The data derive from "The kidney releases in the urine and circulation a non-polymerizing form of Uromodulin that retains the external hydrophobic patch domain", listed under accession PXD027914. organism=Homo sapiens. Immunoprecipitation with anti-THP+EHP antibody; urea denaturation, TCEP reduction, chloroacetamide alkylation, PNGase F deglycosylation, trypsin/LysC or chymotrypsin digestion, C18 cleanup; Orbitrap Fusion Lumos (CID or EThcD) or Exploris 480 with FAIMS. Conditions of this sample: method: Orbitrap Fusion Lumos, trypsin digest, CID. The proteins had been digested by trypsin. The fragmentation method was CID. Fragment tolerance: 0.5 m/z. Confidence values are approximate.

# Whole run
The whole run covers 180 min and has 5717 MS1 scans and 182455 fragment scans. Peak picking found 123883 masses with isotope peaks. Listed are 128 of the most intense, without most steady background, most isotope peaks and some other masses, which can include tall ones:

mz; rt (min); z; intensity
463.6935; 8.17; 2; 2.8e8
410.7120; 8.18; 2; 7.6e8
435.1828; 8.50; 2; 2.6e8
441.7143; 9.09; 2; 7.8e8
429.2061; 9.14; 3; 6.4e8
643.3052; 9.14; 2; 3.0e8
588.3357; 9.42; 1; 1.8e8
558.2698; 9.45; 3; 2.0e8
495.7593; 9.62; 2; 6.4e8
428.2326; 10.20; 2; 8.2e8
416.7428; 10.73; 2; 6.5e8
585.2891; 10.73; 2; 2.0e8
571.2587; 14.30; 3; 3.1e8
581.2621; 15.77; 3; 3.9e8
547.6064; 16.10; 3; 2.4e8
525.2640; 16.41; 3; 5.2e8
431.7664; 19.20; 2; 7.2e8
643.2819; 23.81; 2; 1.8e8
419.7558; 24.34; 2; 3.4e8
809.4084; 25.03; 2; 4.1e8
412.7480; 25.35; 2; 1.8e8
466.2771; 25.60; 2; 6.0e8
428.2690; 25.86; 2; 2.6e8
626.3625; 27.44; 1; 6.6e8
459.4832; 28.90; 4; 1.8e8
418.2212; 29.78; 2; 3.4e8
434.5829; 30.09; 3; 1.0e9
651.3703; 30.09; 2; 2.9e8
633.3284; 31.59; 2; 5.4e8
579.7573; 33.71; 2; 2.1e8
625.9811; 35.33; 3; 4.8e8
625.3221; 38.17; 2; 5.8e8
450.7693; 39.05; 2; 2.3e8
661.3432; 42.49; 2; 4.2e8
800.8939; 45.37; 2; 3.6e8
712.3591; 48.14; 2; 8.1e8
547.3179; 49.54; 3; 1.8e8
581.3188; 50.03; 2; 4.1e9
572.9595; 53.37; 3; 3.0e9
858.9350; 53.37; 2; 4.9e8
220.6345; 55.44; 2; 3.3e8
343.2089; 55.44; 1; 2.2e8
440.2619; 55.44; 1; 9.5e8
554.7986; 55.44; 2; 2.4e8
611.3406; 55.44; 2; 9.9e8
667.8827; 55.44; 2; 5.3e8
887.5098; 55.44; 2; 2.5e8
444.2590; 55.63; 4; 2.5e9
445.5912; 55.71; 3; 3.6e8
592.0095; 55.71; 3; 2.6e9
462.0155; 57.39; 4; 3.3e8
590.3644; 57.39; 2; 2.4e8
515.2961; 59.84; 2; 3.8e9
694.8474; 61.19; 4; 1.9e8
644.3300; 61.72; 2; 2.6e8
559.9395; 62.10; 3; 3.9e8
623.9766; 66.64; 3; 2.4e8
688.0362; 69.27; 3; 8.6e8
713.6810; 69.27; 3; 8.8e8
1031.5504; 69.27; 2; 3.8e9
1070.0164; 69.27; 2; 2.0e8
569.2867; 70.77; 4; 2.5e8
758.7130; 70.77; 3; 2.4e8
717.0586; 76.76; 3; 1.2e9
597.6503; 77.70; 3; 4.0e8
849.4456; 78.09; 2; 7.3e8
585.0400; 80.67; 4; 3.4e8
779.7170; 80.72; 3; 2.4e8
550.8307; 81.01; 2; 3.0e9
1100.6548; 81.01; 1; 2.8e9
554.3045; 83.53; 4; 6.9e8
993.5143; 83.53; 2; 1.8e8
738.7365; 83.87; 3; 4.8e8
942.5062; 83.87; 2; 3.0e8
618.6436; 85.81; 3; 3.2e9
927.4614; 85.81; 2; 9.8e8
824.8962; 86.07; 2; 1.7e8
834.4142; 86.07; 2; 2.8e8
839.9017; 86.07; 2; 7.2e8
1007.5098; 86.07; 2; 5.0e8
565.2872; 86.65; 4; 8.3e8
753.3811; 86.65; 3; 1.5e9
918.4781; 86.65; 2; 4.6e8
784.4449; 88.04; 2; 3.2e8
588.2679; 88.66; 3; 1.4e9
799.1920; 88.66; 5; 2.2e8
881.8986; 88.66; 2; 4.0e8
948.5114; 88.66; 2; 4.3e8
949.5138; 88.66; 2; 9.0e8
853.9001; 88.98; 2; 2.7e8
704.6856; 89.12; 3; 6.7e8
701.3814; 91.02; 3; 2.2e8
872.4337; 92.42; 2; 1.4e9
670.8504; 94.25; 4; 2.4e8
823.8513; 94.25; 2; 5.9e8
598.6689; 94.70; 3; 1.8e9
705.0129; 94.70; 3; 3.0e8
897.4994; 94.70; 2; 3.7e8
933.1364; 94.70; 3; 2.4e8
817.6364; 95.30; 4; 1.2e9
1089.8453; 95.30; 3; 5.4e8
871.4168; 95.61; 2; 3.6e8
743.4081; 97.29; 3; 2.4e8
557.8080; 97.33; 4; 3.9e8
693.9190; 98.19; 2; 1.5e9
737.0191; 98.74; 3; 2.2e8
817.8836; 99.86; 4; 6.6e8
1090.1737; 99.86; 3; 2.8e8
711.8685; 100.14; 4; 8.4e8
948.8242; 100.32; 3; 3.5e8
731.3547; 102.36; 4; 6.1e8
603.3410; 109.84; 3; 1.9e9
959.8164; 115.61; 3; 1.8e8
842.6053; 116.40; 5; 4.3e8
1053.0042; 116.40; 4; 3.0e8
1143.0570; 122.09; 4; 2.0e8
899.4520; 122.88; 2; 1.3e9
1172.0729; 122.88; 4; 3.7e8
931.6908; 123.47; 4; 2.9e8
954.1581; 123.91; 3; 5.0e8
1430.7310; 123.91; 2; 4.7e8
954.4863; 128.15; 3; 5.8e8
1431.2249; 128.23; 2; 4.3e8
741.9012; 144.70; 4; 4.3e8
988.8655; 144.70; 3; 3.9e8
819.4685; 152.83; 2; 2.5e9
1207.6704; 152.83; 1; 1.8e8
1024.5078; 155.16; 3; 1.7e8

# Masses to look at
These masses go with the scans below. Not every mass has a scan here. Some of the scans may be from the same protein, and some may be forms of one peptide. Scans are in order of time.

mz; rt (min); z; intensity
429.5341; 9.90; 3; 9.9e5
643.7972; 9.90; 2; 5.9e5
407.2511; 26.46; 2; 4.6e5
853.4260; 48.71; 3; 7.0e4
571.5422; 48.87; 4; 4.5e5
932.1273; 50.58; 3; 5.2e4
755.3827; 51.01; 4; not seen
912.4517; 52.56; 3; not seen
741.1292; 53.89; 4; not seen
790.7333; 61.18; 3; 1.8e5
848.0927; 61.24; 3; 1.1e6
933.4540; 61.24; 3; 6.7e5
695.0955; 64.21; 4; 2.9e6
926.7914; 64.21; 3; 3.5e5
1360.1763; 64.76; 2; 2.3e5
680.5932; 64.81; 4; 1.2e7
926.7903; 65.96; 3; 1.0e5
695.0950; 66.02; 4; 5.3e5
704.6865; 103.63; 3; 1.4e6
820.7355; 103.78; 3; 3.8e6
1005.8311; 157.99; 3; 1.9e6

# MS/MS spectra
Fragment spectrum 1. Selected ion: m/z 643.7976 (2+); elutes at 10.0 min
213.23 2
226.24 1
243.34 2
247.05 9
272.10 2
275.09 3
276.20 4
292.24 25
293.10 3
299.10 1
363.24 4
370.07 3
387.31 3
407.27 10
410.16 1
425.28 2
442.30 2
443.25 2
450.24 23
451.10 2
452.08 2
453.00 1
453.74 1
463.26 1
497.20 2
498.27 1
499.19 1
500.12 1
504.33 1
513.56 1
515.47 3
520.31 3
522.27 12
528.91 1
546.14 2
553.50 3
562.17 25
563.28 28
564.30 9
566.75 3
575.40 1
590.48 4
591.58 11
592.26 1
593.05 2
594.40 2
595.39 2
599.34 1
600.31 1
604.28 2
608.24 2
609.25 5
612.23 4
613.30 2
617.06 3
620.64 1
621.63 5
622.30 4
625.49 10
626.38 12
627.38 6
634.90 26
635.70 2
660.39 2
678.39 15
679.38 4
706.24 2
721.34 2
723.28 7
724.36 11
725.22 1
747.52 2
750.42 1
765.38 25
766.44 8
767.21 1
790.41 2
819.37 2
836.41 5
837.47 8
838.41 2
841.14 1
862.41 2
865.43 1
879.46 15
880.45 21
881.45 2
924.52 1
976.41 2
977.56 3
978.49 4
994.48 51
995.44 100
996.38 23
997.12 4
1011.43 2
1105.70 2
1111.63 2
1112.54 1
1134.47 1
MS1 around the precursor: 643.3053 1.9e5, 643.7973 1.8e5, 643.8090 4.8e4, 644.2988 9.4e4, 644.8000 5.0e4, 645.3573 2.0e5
Ions assigned: 276.20 = y_2, 363.24 = y_3, 450.24 = y_4, 563.28 = y_5, 678.39 = y_6, 765.38 = y_7, 880.45 = y_8, 995.44 = y_9, 562.17 = y_10 2+, 292.24 = b_2, 407.27 = b_3, 522.27 = b_4, 609.25 = b_5, 724.36 = b_6, 837.47 = b_7, 977.56 = y_9-H2O, 978.49 = y_9-NH3, 275.09 = b_2-NH3, 819.37 = b_7-H2O, 994.48 = b_9-NH3, 634.90 = precursor-H2O 2+, 451.10 = y_4 isotope, 564.30 = y_5 isotope, 679.38 = y_6 isotope, 725.22 = b_6 isotope, 766.44 = y_7 isotope, 838.41 = b_7 isotope, 881.45 = y_8 isotope, 996.38 = y_9 isotope
Proposed sequence: YKN[+0.9840]N[+0.9840]SDISSTR (confidence 0.99)
Protein: Immunoglobulin heavy constant mu (IGHM, P01871)

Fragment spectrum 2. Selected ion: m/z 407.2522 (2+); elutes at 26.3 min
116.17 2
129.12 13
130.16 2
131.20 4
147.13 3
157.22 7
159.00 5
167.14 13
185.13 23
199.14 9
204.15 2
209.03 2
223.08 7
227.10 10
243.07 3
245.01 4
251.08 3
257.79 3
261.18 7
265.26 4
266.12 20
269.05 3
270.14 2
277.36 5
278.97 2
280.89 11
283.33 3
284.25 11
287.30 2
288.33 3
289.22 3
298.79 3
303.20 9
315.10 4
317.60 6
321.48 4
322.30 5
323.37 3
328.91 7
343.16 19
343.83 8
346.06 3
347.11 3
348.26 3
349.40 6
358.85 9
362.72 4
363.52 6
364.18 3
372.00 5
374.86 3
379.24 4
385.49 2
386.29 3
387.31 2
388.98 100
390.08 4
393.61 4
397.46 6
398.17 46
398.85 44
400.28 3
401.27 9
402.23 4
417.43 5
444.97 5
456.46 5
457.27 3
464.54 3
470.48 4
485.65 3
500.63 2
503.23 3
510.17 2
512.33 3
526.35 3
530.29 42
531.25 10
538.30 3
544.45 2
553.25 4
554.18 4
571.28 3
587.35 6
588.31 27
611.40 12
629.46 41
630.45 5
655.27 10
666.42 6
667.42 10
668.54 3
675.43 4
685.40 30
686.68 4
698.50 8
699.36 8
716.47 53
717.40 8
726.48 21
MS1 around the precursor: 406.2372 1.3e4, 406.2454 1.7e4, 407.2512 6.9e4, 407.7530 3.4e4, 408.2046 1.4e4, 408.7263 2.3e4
Ions assigned: 147.13 = y_1, 204.15 = y_2, 261.18 = y_3, 530.29 = y_5, 629.46 = y_6, 716.47 = y_7, 358.85 = y_7 2+, 185.13 = b_2, 284.25 = b_3, 667.42 = b_7, 129.12 = y_1-H2O, 400.28 = y_4-NH3, 611.40 = y_6-H2O, 698.50 = y_7-H2O, 167.14 = b_2-H2O, 266.12 = b_3-H2O, 379.24 = b_4-H2O, 157.22 = a_2, 398.17 = precursor-H2O 2+, 531.25 = y_5 isotope, 630.45 = y_6 isotope, 668.54 = b_7 isotope, 717.40 = y_7 isotope
Proposed sequence: PSVLRGGK (confidence 0.99)
Protein: Immunoglobulin heavy constant mu (IGHM, P01871) (or a close relative)

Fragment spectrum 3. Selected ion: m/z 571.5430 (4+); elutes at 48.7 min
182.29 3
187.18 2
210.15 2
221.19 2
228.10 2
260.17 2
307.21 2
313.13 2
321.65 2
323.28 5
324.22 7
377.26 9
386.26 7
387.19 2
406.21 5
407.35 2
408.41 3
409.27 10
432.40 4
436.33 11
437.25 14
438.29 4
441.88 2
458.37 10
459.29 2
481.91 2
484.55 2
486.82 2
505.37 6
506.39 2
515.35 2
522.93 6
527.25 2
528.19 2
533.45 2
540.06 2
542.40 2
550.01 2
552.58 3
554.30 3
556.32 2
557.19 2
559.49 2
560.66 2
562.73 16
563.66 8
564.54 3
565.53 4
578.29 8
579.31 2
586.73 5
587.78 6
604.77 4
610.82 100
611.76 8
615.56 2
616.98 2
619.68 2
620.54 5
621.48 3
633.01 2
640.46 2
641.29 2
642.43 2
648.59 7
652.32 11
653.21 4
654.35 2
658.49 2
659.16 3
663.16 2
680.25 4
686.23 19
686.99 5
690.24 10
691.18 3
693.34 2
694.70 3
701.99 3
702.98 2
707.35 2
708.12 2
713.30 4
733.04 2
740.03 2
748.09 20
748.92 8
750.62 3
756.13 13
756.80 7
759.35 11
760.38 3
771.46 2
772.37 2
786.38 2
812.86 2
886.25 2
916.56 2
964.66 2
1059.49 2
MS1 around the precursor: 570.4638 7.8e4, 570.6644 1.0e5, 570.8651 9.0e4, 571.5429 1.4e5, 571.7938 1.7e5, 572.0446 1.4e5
Ions assigned: 307.21 = y_2, 406.21 = y_3, 505.37 = y_4, 642.43 = y_5, 586.73 = y_10 2+, 652.32 = y_11 2+, 701.99 = y_12 2+, 759.35 = y_13 2+, 610.82 = y_16 3+, 686.23 = y_18 3+, 556.32 = b_10 2+, 210.15 = b_2-H2O, 323.28 = b_3-H2O, 324.22 = b_3-NH3, 436.33 = b_4-H2O, 437.25 = b_4-NH3, 690.24 = b_13-H2O 2+, 748.09 = b_14-H2O 2+, 407.35 = y_3 isotope, 438.29 = b_4-NH3 isotope, 506.39 = y_4 isotope
Proposed sequence: QVLLPSKDVMQGTDEHVVC[+57.0215]K (confidence 0.99)
Protein: Immunoglobulin heavy constant mu (IGHM, P01871)

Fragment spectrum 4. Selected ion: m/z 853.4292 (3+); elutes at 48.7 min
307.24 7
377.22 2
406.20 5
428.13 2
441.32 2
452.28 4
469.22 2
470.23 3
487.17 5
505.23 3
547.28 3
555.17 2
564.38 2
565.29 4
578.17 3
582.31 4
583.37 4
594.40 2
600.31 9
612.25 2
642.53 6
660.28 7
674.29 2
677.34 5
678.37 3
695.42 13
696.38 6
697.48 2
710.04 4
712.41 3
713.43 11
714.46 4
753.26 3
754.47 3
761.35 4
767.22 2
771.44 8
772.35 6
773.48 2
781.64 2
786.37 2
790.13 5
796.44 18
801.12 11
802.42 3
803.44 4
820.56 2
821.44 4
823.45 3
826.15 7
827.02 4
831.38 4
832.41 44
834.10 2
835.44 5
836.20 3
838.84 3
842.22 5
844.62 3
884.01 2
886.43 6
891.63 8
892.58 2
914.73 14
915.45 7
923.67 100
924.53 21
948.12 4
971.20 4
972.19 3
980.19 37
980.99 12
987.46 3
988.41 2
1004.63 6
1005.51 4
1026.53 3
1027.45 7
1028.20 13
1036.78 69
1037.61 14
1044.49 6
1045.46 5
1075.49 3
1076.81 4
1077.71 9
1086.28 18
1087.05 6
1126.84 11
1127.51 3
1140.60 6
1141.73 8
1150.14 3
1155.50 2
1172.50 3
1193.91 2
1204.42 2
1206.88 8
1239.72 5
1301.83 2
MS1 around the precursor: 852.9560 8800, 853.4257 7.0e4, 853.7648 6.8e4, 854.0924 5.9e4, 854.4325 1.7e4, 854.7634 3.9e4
Relative to scan 3, the neutral mass is about 275.12 Da heavier. The peaks in common include scan 3's y_2, y_3 and y_4.
Ions assigned: 307.24 = y_2, 406.20 = y_3, 505.23 = y_4, 771.44 = y_6, 886.43 = y_7, 987.46 = y_8, 1044.49 = y_9, 1172.50 = y_10, 923.67 = y_16 2+, 980.19 = y_17 2+, 1036.78 = y_18 2+, 1086.28 = y_19 2+, 796.44 = y_21 3+, 600.31 = b_6, 713.43 = b_7, 1140.60 = b_11, 1239.72 = b_12, 1126.84 = b_21 2+, 695.42 = b_7-H2O, 914.73 = y_16-H2O 2+ or y_16-NH3 2+, 714.46 = b_7 isotope, 988.41 = y_8 isotope, 1045.46 = y_9 isotope
Proposed sequence: ATSQVLLPSKDVM[+15.9949]QGTDEHVVC[+57.0215]K (confidence 0.99)
Protein: Immunoglobulin heavy constant mu (IGHM, P01871)

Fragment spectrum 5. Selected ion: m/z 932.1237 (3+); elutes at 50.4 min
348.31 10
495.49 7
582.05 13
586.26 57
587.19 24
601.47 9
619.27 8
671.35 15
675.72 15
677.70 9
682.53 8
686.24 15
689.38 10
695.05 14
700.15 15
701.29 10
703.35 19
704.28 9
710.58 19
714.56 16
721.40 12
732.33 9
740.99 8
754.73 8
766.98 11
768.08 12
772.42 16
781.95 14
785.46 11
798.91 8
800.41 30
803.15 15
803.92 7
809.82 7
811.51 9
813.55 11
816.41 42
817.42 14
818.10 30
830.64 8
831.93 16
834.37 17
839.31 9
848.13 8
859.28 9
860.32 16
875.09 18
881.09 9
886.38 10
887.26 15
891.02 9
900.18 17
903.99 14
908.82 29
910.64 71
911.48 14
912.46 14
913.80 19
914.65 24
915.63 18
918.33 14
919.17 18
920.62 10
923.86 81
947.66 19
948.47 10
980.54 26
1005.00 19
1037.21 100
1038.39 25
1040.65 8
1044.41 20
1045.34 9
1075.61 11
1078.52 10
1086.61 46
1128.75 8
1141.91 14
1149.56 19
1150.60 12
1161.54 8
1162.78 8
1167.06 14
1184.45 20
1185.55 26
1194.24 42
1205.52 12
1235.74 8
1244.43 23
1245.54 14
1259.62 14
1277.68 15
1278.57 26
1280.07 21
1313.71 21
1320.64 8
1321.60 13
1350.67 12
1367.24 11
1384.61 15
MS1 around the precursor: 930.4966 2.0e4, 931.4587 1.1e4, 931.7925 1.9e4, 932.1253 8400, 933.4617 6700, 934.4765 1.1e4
Ions assigned: 886.38 = y_7, 1320.64 = y_11, 710.58 = y_12 2+, 768.08 = y_13 2+, 831.93 = y_14 2+, 923.86 = y_16 2+, 980.54 = y_17 2+, 1037.21 = y_18 2+, 1086.61 = y_19 2+, 1194.24 = y_21 2+, 1280.07 = y_23 2+, 721.40 = b_7, 834.37 = b_8, 1259.62 = b_12, 903.99 = b_17 2+, 816.41 = b_8-H2O, 1044.41 = y_9 or b_10, 1244.43 = b_23 2+ or y_22 2+, 817.42 = b_8-H2O isotope
Proposed sequence: YAATSQVLLPSKDVM[+15.9949]Q[+0.9840]GTDEHVVC[+57.0215]K selected as M+1 (confidence 0.90)
Protein: Immunoglobulin heavy constant mu (IGHM, P01871)

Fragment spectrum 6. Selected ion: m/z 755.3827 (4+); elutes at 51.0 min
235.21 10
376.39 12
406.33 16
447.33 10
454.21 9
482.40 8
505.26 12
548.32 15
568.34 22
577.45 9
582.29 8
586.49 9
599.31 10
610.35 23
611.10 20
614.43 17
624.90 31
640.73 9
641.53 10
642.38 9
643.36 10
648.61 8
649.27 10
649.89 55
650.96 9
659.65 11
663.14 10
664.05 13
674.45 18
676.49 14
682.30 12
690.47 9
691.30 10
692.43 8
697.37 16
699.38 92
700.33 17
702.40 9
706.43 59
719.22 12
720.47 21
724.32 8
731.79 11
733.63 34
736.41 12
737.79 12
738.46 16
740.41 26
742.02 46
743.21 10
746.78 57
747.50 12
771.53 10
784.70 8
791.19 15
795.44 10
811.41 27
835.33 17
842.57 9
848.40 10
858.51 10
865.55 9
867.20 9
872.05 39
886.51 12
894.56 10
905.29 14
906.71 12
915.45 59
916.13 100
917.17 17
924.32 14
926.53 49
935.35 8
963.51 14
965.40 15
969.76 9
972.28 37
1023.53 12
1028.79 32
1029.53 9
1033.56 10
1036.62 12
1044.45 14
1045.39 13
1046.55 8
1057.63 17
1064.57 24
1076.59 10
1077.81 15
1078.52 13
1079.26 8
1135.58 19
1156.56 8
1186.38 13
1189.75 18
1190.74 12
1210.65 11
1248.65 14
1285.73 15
Relative to scan 4, this peptide measures about 460.24 Da heavier. The peaks in common include that scan's y_4, y_6, y_7 and y_9.
Ions assigned: 505.26 = y_4, 771.53 = y_6, 886.51 = y_7, 1044.45 = y_9, 867.20 = y_15 2+, 915.45 = y_16 2+, 972.28 = y_17 2+, 1028.79 = y_18 2+, 926.53 = y_25 3+, 548.32 = b_6, 649.27 = b_7, 736.41 = b_8, 963.51 = b_10, 482.40 = b_10 2+, 1076.59 = b_11, 1189.75 = b_12, 924.32 = b_18 2+, 406.33 = y_3 or b_4, 872.05 = y_24 3+ or b_25 3+, 1190.74 = b_12 isotope
Proposed sequence: GGKYAATSQVLLPSKDVMQGTDEHVVC[+57.0215]K (confidence 0.99)
Protein: Immunoglobulin heavy constant mu (IGHM, P01871)

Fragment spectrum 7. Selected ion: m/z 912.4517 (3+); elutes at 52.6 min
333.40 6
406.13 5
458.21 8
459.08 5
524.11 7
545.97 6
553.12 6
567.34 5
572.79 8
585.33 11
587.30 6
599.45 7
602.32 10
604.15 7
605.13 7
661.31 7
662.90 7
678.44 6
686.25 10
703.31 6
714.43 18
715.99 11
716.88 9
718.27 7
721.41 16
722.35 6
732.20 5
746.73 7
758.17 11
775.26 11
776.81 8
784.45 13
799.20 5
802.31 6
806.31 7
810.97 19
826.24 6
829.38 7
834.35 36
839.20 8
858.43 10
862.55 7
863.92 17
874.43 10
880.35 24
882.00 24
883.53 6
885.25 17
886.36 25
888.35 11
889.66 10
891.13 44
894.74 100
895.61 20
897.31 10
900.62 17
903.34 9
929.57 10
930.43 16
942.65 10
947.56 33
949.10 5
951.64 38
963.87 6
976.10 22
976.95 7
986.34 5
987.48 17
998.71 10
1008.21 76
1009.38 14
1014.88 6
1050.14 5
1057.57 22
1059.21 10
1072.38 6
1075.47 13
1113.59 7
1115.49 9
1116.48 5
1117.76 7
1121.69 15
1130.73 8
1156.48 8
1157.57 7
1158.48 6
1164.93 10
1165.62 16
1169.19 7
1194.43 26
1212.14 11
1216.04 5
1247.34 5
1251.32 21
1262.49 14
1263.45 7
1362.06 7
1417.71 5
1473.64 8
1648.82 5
Ions assigned: 585.33 = y_5, 714.43 = y_6, 829.38 = y_7, 930.43 = y_8, 987.48 = y_9, 1115.49 = y_10, 1262.49 = y_11, 951.64 = y_17 2+, 1008.21 = y_18 2+, 1057.57 = y_19 2+, 1121.69 = y_20 2+, 1164.93 = y_21 2+, 1251.32 = y_23 2+, 721.41 = b_7, 947.56 = b_9, 903.34 = b_17 2+, 1194.43 = b_22 2+, 863.92 = b_24 3+, 567.34 = y_5-H2O, 942.65 = y_17-H2O 2+, 703.31 = b_7-H2O, 929.57 = b_9-H2O, 1113.59 = b_11-H2O, 810.97 = b_15 2+ or y_22 3+, 834.35 = b_8 or y_23 3+, 894.74 = y_16 2+ or b_17-H2O 2+, 722.35 = b_7 isotope, 1116.48 = y_10 isotope, 1263.45 = y_11 isotope
Proposed sequence: YAATSQVLLPSKDVM[+15.9949]QGTDEHVVCK (confidence 0.99)
Protein: Immunoglobulin heavy constant mu (IGHM, P01871)

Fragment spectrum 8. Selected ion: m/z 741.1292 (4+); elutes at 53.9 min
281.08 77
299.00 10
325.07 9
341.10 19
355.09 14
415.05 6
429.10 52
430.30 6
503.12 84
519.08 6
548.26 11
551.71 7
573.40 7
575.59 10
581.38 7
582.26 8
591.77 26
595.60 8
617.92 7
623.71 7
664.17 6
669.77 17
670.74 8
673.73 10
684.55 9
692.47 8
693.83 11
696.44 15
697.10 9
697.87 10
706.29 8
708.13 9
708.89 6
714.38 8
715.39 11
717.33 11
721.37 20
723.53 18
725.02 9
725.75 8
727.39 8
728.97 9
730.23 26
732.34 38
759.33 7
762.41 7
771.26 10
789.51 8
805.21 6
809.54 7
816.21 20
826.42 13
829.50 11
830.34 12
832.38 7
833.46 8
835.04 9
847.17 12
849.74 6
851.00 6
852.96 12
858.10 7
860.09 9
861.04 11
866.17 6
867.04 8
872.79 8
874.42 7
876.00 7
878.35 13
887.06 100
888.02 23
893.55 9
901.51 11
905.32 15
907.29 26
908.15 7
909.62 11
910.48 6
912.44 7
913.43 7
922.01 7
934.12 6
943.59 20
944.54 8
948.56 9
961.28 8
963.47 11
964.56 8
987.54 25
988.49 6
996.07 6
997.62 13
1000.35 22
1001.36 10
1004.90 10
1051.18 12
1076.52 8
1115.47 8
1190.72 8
Against scan 6, this peptide measures about 57.01 Da lighter. Recurring here: that scan's b_6, b_10 and b_11. Moved by the same mass, divided by the ion's charge: that scan's y_6 to 714.38, y_9 to 987.54, y_16 2+ to 887.06, y_17 2+ to 943.59, y_18 2+ to 1000.35.
Ions assigned: 714.38 = y_6, 987.54 = y_9, 1115.47 = y_10, 887.06 = y_16 2+, 943.59 = y_17 2+, 1000.35 = y_18 2+, 548.26 = b_6, 963.47 = b_10, 1076.52 = b_11, 595.60 = b_12 2+, 912.44 = y_8-H2O, 964.56 = b_10 isotope, 988.49 = y_9 isotope
Proposed sequence: GGKYAATSQVLLPSKDVMQGTDEHVVCK (confidence 0.90)
Protein: Immunoglobulin heavy constant mu (IGHM, P01871)

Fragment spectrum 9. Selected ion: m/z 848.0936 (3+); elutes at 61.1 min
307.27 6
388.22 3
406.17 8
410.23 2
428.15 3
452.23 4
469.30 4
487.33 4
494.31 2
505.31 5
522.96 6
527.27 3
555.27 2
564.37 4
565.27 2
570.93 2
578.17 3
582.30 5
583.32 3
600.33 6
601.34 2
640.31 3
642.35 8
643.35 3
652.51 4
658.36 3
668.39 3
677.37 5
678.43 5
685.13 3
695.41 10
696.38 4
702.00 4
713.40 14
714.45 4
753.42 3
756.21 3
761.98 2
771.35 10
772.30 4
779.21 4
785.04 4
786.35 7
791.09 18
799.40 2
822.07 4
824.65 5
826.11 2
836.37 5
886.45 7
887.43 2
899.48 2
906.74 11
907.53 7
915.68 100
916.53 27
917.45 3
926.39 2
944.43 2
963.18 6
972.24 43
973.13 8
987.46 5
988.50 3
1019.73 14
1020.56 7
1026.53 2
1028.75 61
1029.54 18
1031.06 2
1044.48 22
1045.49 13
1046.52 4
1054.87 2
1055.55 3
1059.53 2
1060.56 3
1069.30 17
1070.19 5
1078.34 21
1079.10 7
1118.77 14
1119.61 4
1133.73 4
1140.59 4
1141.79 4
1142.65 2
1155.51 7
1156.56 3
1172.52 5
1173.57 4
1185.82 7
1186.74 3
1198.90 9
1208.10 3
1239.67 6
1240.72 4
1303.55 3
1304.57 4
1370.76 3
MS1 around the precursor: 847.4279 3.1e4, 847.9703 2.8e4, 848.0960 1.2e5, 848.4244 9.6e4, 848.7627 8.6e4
Compared with scan 4, this peptide measures about 16.01 Da lighter. Recurring here: that scan's b_11, b_12, y_3, y_4, y_6, y_8, y_9 and y_10. Moved by the same mass, divided by the ion's charge: that scan's b_21 2+ to 1118.77, y_16 2+ to 915.68, y_17 2+ to 972.24, y_18 2+ to 1028.75, y_19 2+ to 1078.34.
Ions assigned: 406.17 = y_3, 505.31 = y_4, 642.35 = y_5, 771.35 = y_6, 987.46 = y_8, 1044.48 = y_9, 1172.52 = y_10, 1303.55 = y_11, 915.68 = y_16 2+, 972.24 = y_17 2+, 1028.75 = y_18 2+, 1078.34 = y_19 2+, 791.09 = y_21 3+, 600.33 = b_6, 713.40 = b_7, 1140.59 = b_11, 1239.67 = b_12, 1370.76 = b_13, 1118.77 = b_21 2+, 1198.90 = b_22 2+, 1155.51 = y_10-NH3, 582.30 = b_6-H2O, 695.41 = b_7-H2O, 906.74 = y_16-H2O 2+ or y_16-NH3 2+, 1019.73 = b_19 2+ or y_18-H2O 2+, 1069.30 = b_20 2+ or y_19-H2O 2+, 601.34 = b_6 isotope, 643.35 = y_5 isotope, 714.45 = b_7 isotope, 772.30 = y_6 isotope, 988.50 = y_8 isotope, 1045.49 = y_9 isotope, 1156.56 = y_10-NH3 isotope, 1173.57 = y_10 isotope, 1240.72 = b_12 isotope
Proposed sequence: ATSQVLLPSKDVMQGTDEHVVC[+57.0215]K (confidence 0.99)
Protein: Immunoglobulin heavy constant mu (IGHM, P01871)

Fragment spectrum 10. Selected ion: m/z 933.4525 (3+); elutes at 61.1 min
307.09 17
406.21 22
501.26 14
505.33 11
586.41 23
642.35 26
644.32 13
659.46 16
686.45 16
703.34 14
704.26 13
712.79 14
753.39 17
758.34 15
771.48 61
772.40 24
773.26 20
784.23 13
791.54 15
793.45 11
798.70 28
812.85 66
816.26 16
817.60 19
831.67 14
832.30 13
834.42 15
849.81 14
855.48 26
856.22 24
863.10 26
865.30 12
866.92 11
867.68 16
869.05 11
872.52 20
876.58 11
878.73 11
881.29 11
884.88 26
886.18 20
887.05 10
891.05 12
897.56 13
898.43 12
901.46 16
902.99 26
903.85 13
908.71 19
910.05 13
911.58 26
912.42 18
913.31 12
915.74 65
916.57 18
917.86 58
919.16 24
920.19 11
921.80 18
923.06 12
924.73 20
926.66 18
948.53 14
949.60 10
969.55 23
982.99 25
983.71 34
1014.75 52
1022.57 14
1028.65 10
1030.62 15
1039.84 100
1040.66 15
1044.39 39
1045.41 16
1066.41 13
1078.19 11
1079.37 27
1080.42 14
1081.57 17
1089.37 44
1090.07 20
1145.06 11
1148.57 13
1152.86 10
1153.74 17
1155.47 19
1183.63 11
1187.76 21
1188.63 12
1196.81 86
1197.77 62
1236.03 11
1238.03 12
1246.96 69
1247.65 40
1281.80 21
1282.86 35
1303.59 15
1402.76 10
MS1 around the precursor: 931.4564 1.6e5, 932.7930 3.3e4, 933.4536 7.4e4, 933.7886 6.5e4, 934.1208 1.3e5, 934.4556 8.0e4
Ions assigned: no assignments
Proposed sequence: unidentified

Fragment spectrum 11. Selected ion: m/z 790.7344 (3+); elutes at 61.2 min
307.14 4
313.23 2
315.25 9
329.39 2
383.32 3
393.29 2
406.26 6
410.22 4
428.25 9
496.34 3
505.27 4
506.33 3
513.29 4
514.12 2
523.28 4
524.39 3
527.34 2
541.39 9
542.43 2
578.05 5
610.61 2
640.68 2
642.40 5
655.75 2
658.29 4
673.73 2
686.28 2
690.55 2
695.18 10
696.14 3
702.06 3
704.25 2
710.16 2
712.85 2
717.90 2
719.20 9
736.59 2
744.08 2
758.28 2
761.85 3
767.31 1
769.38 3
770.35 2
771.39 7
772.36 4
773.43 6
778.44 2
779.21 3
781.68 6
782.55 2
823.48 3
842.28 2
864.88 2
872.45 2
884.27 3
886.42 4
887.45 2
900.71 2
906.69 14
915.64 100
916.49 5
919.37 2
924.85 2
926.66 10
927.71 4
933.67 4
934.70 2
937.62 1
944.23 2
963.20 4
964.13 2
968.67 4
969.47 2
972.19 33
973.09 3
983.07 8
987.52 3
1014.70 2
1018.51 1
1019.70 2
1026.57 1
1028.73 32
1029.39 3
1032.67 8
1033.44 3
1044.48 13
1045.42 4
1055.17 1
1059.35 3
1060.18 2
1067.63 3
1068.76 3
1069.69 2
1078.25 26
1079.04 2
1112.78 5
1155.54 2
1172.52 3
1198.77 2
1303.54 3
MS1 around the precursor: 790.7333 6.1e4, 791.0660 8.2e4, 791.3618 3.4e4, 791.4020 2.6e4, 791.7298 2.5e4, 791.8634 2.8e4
Against scan 3, the neutral mass is about 87.04 Da heavier. Recurring here: that scan's y_2, y_3, y_4, y_5 and y_12 2+.
Ions assigned: 307.14 = y_2, 406.26 = y_3, 505.27 = y_4, 642.40 = y_5, 771.39 = y_6, 886.42 = y_7, 987.52 = y_8, 1044.48 = y_9, 1172.52 = y_10, 1303.54 = y_11, 702.06 = y_12 2+, 823.48 = y_14 2+, 915.64 = y_16 2+, 972.19 = y_17 2+, 1028.73 = y_18 2+, 1078.25 = y_19 2+, 719.20 = y_19 3+, 315.25 = b_3, 428.25 = b_4, 541.39 = b_5, 968.67 = b_9, 1067.63 = b_10, 1198.77 = b_11, 983.07 = b_18 2+, 1032.67 = b_19 2+, 906.69 = y_16-H2O 2+, 410.22 = b_4-H2O, 542.43 = b_5 isotope, 772.36 = y_6 isotope, 887.45 = y_7 isotope, 969.47 = b_9 isotope, 1045.42 = y_9 isotope, 1068.76 = b_10 isotope
Proposed sequence: SQVLLPSKDVMQGTDEHVVC[+57.0215]K (confidence 0.99)
Protein: Immunoglobulin heavy constant mu (IGHM, P01871)

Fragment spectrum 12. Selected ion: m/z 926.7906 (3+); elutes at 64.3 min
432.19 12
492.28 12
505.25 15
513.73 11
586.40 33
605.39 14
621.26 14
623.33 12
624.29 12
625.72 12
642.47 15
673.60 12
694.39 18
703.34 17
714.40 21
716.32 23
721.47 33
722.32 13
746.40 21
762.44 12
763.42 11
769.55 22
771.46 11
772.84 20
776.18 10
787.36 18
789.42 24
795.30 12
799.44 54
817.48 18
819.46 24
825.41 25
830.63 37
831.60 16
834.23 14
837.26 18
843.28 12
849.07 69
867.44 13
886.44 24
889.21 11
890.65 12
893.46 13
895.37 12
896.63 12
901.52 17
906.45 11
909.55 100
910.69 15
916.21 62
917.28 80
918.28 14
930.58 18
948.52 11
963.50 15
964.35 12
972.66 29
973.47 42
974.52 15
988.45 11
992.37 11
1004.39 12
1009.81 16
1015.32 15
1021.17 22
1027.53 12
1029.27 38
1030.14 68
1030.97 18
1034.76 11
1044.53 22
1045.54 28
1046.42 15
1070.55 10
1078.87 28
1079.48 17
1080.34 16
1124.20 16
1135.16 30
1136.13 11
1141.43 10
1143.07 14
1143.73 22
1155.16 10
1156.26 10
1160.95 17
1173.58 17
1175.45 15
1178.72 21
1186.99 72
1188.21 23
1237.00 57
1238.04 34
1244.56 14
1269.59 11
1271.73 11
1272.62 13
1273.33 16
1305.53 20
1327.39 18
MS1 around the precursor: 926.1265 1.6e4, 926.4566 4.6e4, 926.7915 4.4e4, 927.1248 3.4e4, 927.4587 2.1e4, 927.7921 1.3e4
Relative to scan 7, this peptide measures about 43.02 Da heavier. Shifted by that mass, divided by the ion's charge: that scan's y_17 2+ to 972.66, y_18 2+ to 1029.27, y_19 2+ to 1078.87, y_20 2+ to 1143.07, y_23 2+ to 1272.62.
Ions assigned: 505.25 = y_4, 642.47 = y_5, 771.46 = y_6, 886.44 = y_7, 1044.53 = y_9, 1173.58 = y_10, 867.44 = y_15 2+, 916.21 = y_16 2+, 972.66 = y_17 2+, 1029.27 = y_18 2+, 1078.87 = y_19 2+, 1143.07 = y_20 2+, 1272.62 = y_23 2+, 849.07 = y_23 3+, 623.33 = b_6, 948.52 = b_9, 1045.54 = b_10, 896.63 = b_17 2+, 1004.39 = b_19 2+, 1027.53 = b_10-H2O or y_9-NH3, 1186.99 = b_22 2+ or y_21 2+, 1237.00 = y_22 2+ or b_23 2+, 1046.42 = b_10 isotope
Proposed sequence: YAATSQ[+0.9840]VLLPSKDVMQ[+0.9840]GTDEHVVC[+57.0215]K (confidence 0.85)
Protein: Immunoglobulin heavy constant mu (IGHM, P01871)

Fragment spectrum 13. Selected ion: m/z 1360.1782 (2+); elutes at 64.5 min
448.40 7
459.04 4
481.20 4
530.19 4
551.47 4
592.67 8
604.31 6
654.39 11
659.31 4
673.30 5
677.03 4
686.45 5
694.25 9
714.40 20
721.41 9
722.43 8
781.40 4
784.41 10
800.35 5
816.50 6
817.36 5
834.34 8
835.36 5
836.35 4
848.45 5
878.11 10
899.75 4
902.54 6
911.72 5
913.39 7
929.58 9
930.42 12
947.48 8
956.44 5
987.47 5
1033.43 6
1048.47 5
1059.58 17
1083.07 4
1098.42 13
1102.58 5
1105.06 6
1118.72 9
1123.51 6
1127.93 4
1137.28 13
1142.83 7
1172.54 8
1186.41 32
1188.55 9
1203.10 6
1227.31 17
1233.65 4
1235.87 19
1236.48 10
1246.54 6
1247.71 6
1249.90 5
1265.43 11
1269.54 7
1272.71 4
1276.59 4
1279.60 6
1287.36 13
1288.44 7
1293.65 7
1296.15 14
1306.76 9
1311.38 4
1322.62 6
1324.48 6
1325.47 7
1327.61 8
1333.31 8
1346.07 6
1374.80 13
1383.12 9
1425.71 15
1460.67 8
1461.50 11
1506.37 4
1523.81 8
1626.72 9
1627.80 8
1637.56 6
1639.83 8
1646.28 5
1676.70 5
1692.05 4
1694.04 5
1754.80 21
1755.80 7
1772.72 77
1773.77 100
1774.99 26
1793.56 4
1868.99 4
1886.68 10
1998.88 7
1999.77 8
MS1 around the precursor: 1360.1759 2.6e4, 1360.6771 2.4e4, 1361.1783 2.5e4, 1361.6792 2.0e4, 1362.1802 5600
Compared with scan 7, this peptide measures about 15.99 Da lighter. The peaks in common include that scan's b_7, b_9, y_6 and y_9. Moved by the same mass, divided by the ion's charge: scan 7's b_22 2+ to 1186.41, y_11 to 1246.54.
Ions assigned: 448.40 = y_4, 714.40 = y_6, 987.47 = y_9, 1246.54 = y_11, 673.30 = y_12 2+, 1460.67 = y_13, 1772.72 = y_16, 1998.88 = y_18, 721.41 = b_7, 834.34 = b_8, 947.48 = b_9, 1374.80 = b_13, 1186.41 = b_22 2+, 1235.87 = b_23 2+, 1287.36 = b_24 2+, 913.39 = y_8-NH3, 1098.42 = y_10-NH3, 1327.61 = y_12-H2O, 1754.80 = y_16-H2O, 878.11 = y_16-H2O 2+, 1868.99 = y_17-NH3, 604.31 = b_6-H2O, 816.50 = b_8-H2O, 929.58 = b_9-H2O, 930.42 = y_8 or b_9-NH3, 1247.71 = y_11 isotope, 1773.77 = y_16 isotope, 1999.77 = y_18 isotope
Proposed sequence: YAATSQVLLPSKDVMQGTDEHVVCK (confidence 0.99)
Protein: Immunoglobulin heavy constant mu (IGHM, P01871)

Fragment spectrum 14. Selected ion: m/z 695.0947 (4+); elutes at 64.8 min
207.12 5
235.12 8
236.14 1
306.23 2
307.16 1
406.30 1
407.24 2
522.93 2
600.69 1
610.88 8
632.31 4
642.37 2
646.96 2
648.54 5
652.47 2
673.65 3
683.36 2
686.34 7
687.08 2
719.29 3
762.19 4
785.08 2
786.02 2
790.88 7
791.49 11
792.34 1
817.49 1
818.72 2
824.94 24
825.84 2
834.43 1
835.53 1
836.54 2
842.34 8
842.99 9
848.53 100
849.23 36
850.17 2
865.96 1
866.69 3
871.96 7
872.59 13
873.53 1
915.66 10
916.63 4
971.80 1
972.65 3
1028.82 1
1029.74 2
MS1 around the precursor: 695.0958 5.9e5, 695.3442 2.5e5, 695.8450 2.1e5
Ions assigned: 642.37 = y_5, 652.47 = y_11 2+, 915.66 = y_16 2+, 610.88 = y_16 3+, 648.54 = y_17 3+, 686.34 = y_18 3+, 719.29 = y_19 3+, 790.88 = y_21 3+, 848.53 = y_23 3+, 235.12 = b_2, 791.49 = b_22 3+, 842.34 = y_23-H2O 3+, 207.12 = a_2
Proposed sequence: YAATSQVLLPSKDVMQGTDEHVVC[+57.0215]K selected as M+1 (confidence 0.45); else YAATSQ[+0.9840]VLLPSKDVMQGTDEHVVC[+57.0215]K (confidence 0.25); else YAATSQVLLPSKDVMQ[+0.9840]GTDEHVVC[+57.0215]K (confidence 0.10)
Protein: Immunoglobulin heavy constant mu (IGHM, P01871)

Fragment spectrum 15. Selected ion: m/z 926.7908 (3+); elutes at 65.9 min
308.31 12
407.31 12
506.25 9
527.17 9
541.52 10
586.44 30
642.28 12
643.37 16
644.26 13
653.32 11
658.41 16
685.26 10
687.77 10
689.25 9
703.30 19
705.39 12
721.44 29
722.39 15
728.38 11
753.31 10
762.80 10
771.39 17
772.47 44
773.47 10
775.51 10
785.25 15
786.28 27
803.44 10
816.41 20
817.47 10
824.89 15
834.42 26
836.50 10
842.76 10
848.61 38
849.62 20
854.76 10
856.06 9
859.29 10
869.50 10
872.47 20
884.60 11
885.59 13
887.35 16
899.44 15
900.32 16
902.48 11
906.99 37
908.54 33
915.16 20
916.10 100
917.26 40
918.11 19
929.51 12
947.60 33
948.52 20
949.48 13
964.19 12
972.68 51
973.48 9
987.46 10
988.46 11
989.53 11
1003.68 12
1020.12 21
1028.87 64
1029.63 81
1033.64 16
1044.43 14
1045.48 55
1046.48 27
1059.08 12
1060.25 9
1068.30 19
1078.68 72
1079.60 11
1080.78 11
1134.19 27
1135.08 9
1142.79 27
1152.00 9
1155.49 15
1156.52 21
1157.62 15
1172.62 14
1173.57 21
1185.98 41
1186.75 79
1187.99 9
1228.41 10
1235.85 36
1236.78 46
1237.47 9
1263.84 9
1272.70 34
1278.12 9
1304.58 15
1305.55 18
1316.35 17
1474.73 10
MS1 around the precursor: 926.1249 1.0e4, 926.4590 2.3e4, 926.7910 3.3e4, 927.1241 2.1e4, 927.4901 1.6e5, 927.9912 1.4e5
Ions assigned: 642.28 = y_5, 771.39 = y_6, 987.46 = y_8, 1173.57 = y_10, 1304.58 = y_11, 916.10 = y_16 2+, 972.68 = y_17 2+, 1028.87 = y_18 2+, 1078.68 = y_19 2+, 1142.79 = y_20 2+, 1185.98 = y_21 2+, 1236.78 = y_22 2+, 848.61 = y_23 3+, 407.31 = b_4, 721.44 = b_7, 834.42 = b_8, 947.60 = b_9, 1316.35 = b_24 2+, 1156.52 = y_10-NH3, 703.30 = b_7-H2O, 816.41 = b_8-H2O, 929.51 = b_9-H2O, 1044.43 = y_9 or b_10, 722.39 = b_7 isotope, 817.47 = b_8-H2O isotope, 948.52 = b_9 isotope, 1157.62 = y_10-NH3 isotope
Proposed sequence: YAATSQVLLPSKDVMQ[+0.9840]GTDEHVVC[+57.0215]K selected as M+1 (confidence 0.90)
Protein: Immunoglobulin heavy constant mu (IGHM, P01871)

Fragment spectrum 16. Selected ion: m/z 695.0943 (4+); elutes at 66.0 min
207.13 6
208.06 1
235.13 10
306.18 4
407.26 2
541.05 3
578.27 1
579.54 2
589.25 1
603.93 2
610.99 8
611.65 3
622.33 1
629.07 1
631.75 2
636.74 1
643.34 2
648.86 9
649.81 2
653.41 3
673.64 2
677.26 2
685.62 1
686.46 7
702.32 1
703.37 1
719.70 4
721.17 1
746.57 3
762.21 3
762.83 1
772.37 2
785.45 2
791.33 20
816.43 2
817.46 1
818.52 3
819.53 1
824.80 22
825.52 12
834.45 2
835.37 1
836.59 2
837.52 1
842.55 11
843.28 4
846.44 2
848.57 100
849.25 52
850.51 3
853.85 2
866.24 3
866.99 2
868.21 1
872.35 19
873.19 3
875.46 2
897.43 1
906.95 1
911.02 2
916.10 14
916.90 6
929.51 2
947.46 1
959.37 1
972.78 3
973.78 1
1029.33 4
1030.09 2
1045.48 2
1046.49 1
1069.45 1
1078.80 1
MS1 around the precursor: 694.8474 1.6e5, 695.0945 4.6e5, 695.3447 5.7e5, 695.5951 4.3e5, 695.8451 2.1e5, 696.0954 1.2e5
Ions assigned: no assignments
Proposed sequence: unknown

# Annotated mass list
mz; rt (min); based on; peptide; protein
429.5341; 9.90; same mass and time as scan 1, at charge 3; YKN[+0.9840]N[+0.9840]SDISSTR; IGHM
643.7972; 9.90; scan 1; YKN[+0.9840]N[+0.9840]SDISSTR; IGHM
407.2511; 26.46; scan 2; PSVLRGGK; IGHM (or a close relative)
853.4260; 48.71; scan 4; ATSQVLLPSKDVM[+15.9949]QGTDEHVVC[+57.0215]K; IGHM
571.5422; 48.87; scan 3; QVLLPSKDVMQGTDEHVVC[+57.0215]K; IGHM
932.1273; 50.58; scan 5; YAATSQVLLPSKDVM[+15.9949]Q[+0.9840]GTDEHVVC[+57.0215]K selected as M+1; IGHM
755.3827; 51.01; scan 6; GGKYAATSQVLLPSKDVMQGTDEHVVC[+57.0215]K; IGHM
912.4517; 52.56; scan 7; YAATSQVLLPSKDVM[+15.9949]QGTDEHVVCK; IGHM
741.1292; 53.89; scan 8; GGKYAATSQVLLPSKDVMQGTDEHVVCK; IGHM
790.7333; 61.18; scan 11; SQVLLPSKDVMQGTDEHVVC[+57.0215]K; IGHM
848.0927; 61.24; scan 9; ATSQVLLPSKDVMQGTDEHVVC[+57.0215]K; IGHM
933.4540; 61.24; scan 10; not assigned; -
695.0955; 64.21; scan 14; YAATSQVLLPSKDVMQGTDEHVVC[+57.0215]K selected as M+1 (modification uncertain); IGHM
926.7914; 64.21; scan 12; YAATSQ[+0.9840]VLLPSKDVMQ[+0.9840]GTDEHVVC[+57.0215]K; IGHM
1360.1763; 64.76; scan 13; YAATSQVLLPSKDVMQGTDEHVVCK; IGHM
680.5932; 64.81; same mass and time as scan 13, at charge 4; YAATSQVLLPSKDVMQGTDEHVVCK; IGHM
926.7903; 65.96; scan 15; YAATSQVLLPSKDVMQ[+0.9840]GTDEHVVC[+57.0215]K selected as M+1; IGHM
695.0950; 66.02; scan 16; not assigned; -
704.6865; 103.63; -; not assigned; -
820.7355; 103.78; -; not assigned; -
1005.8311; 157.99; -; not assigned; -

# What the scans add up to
- Scans 1, 2, 3, 4, 5, 6, 7, 8, 9, 11, 12, 13, 14 and 15: 7 peptides of Immunoglobulin heavy constant mu (IGHM, P01871). These scans cover residues 44-54 and 57-89 of its 474 residues. 1 of the peptides could also come from a close relative.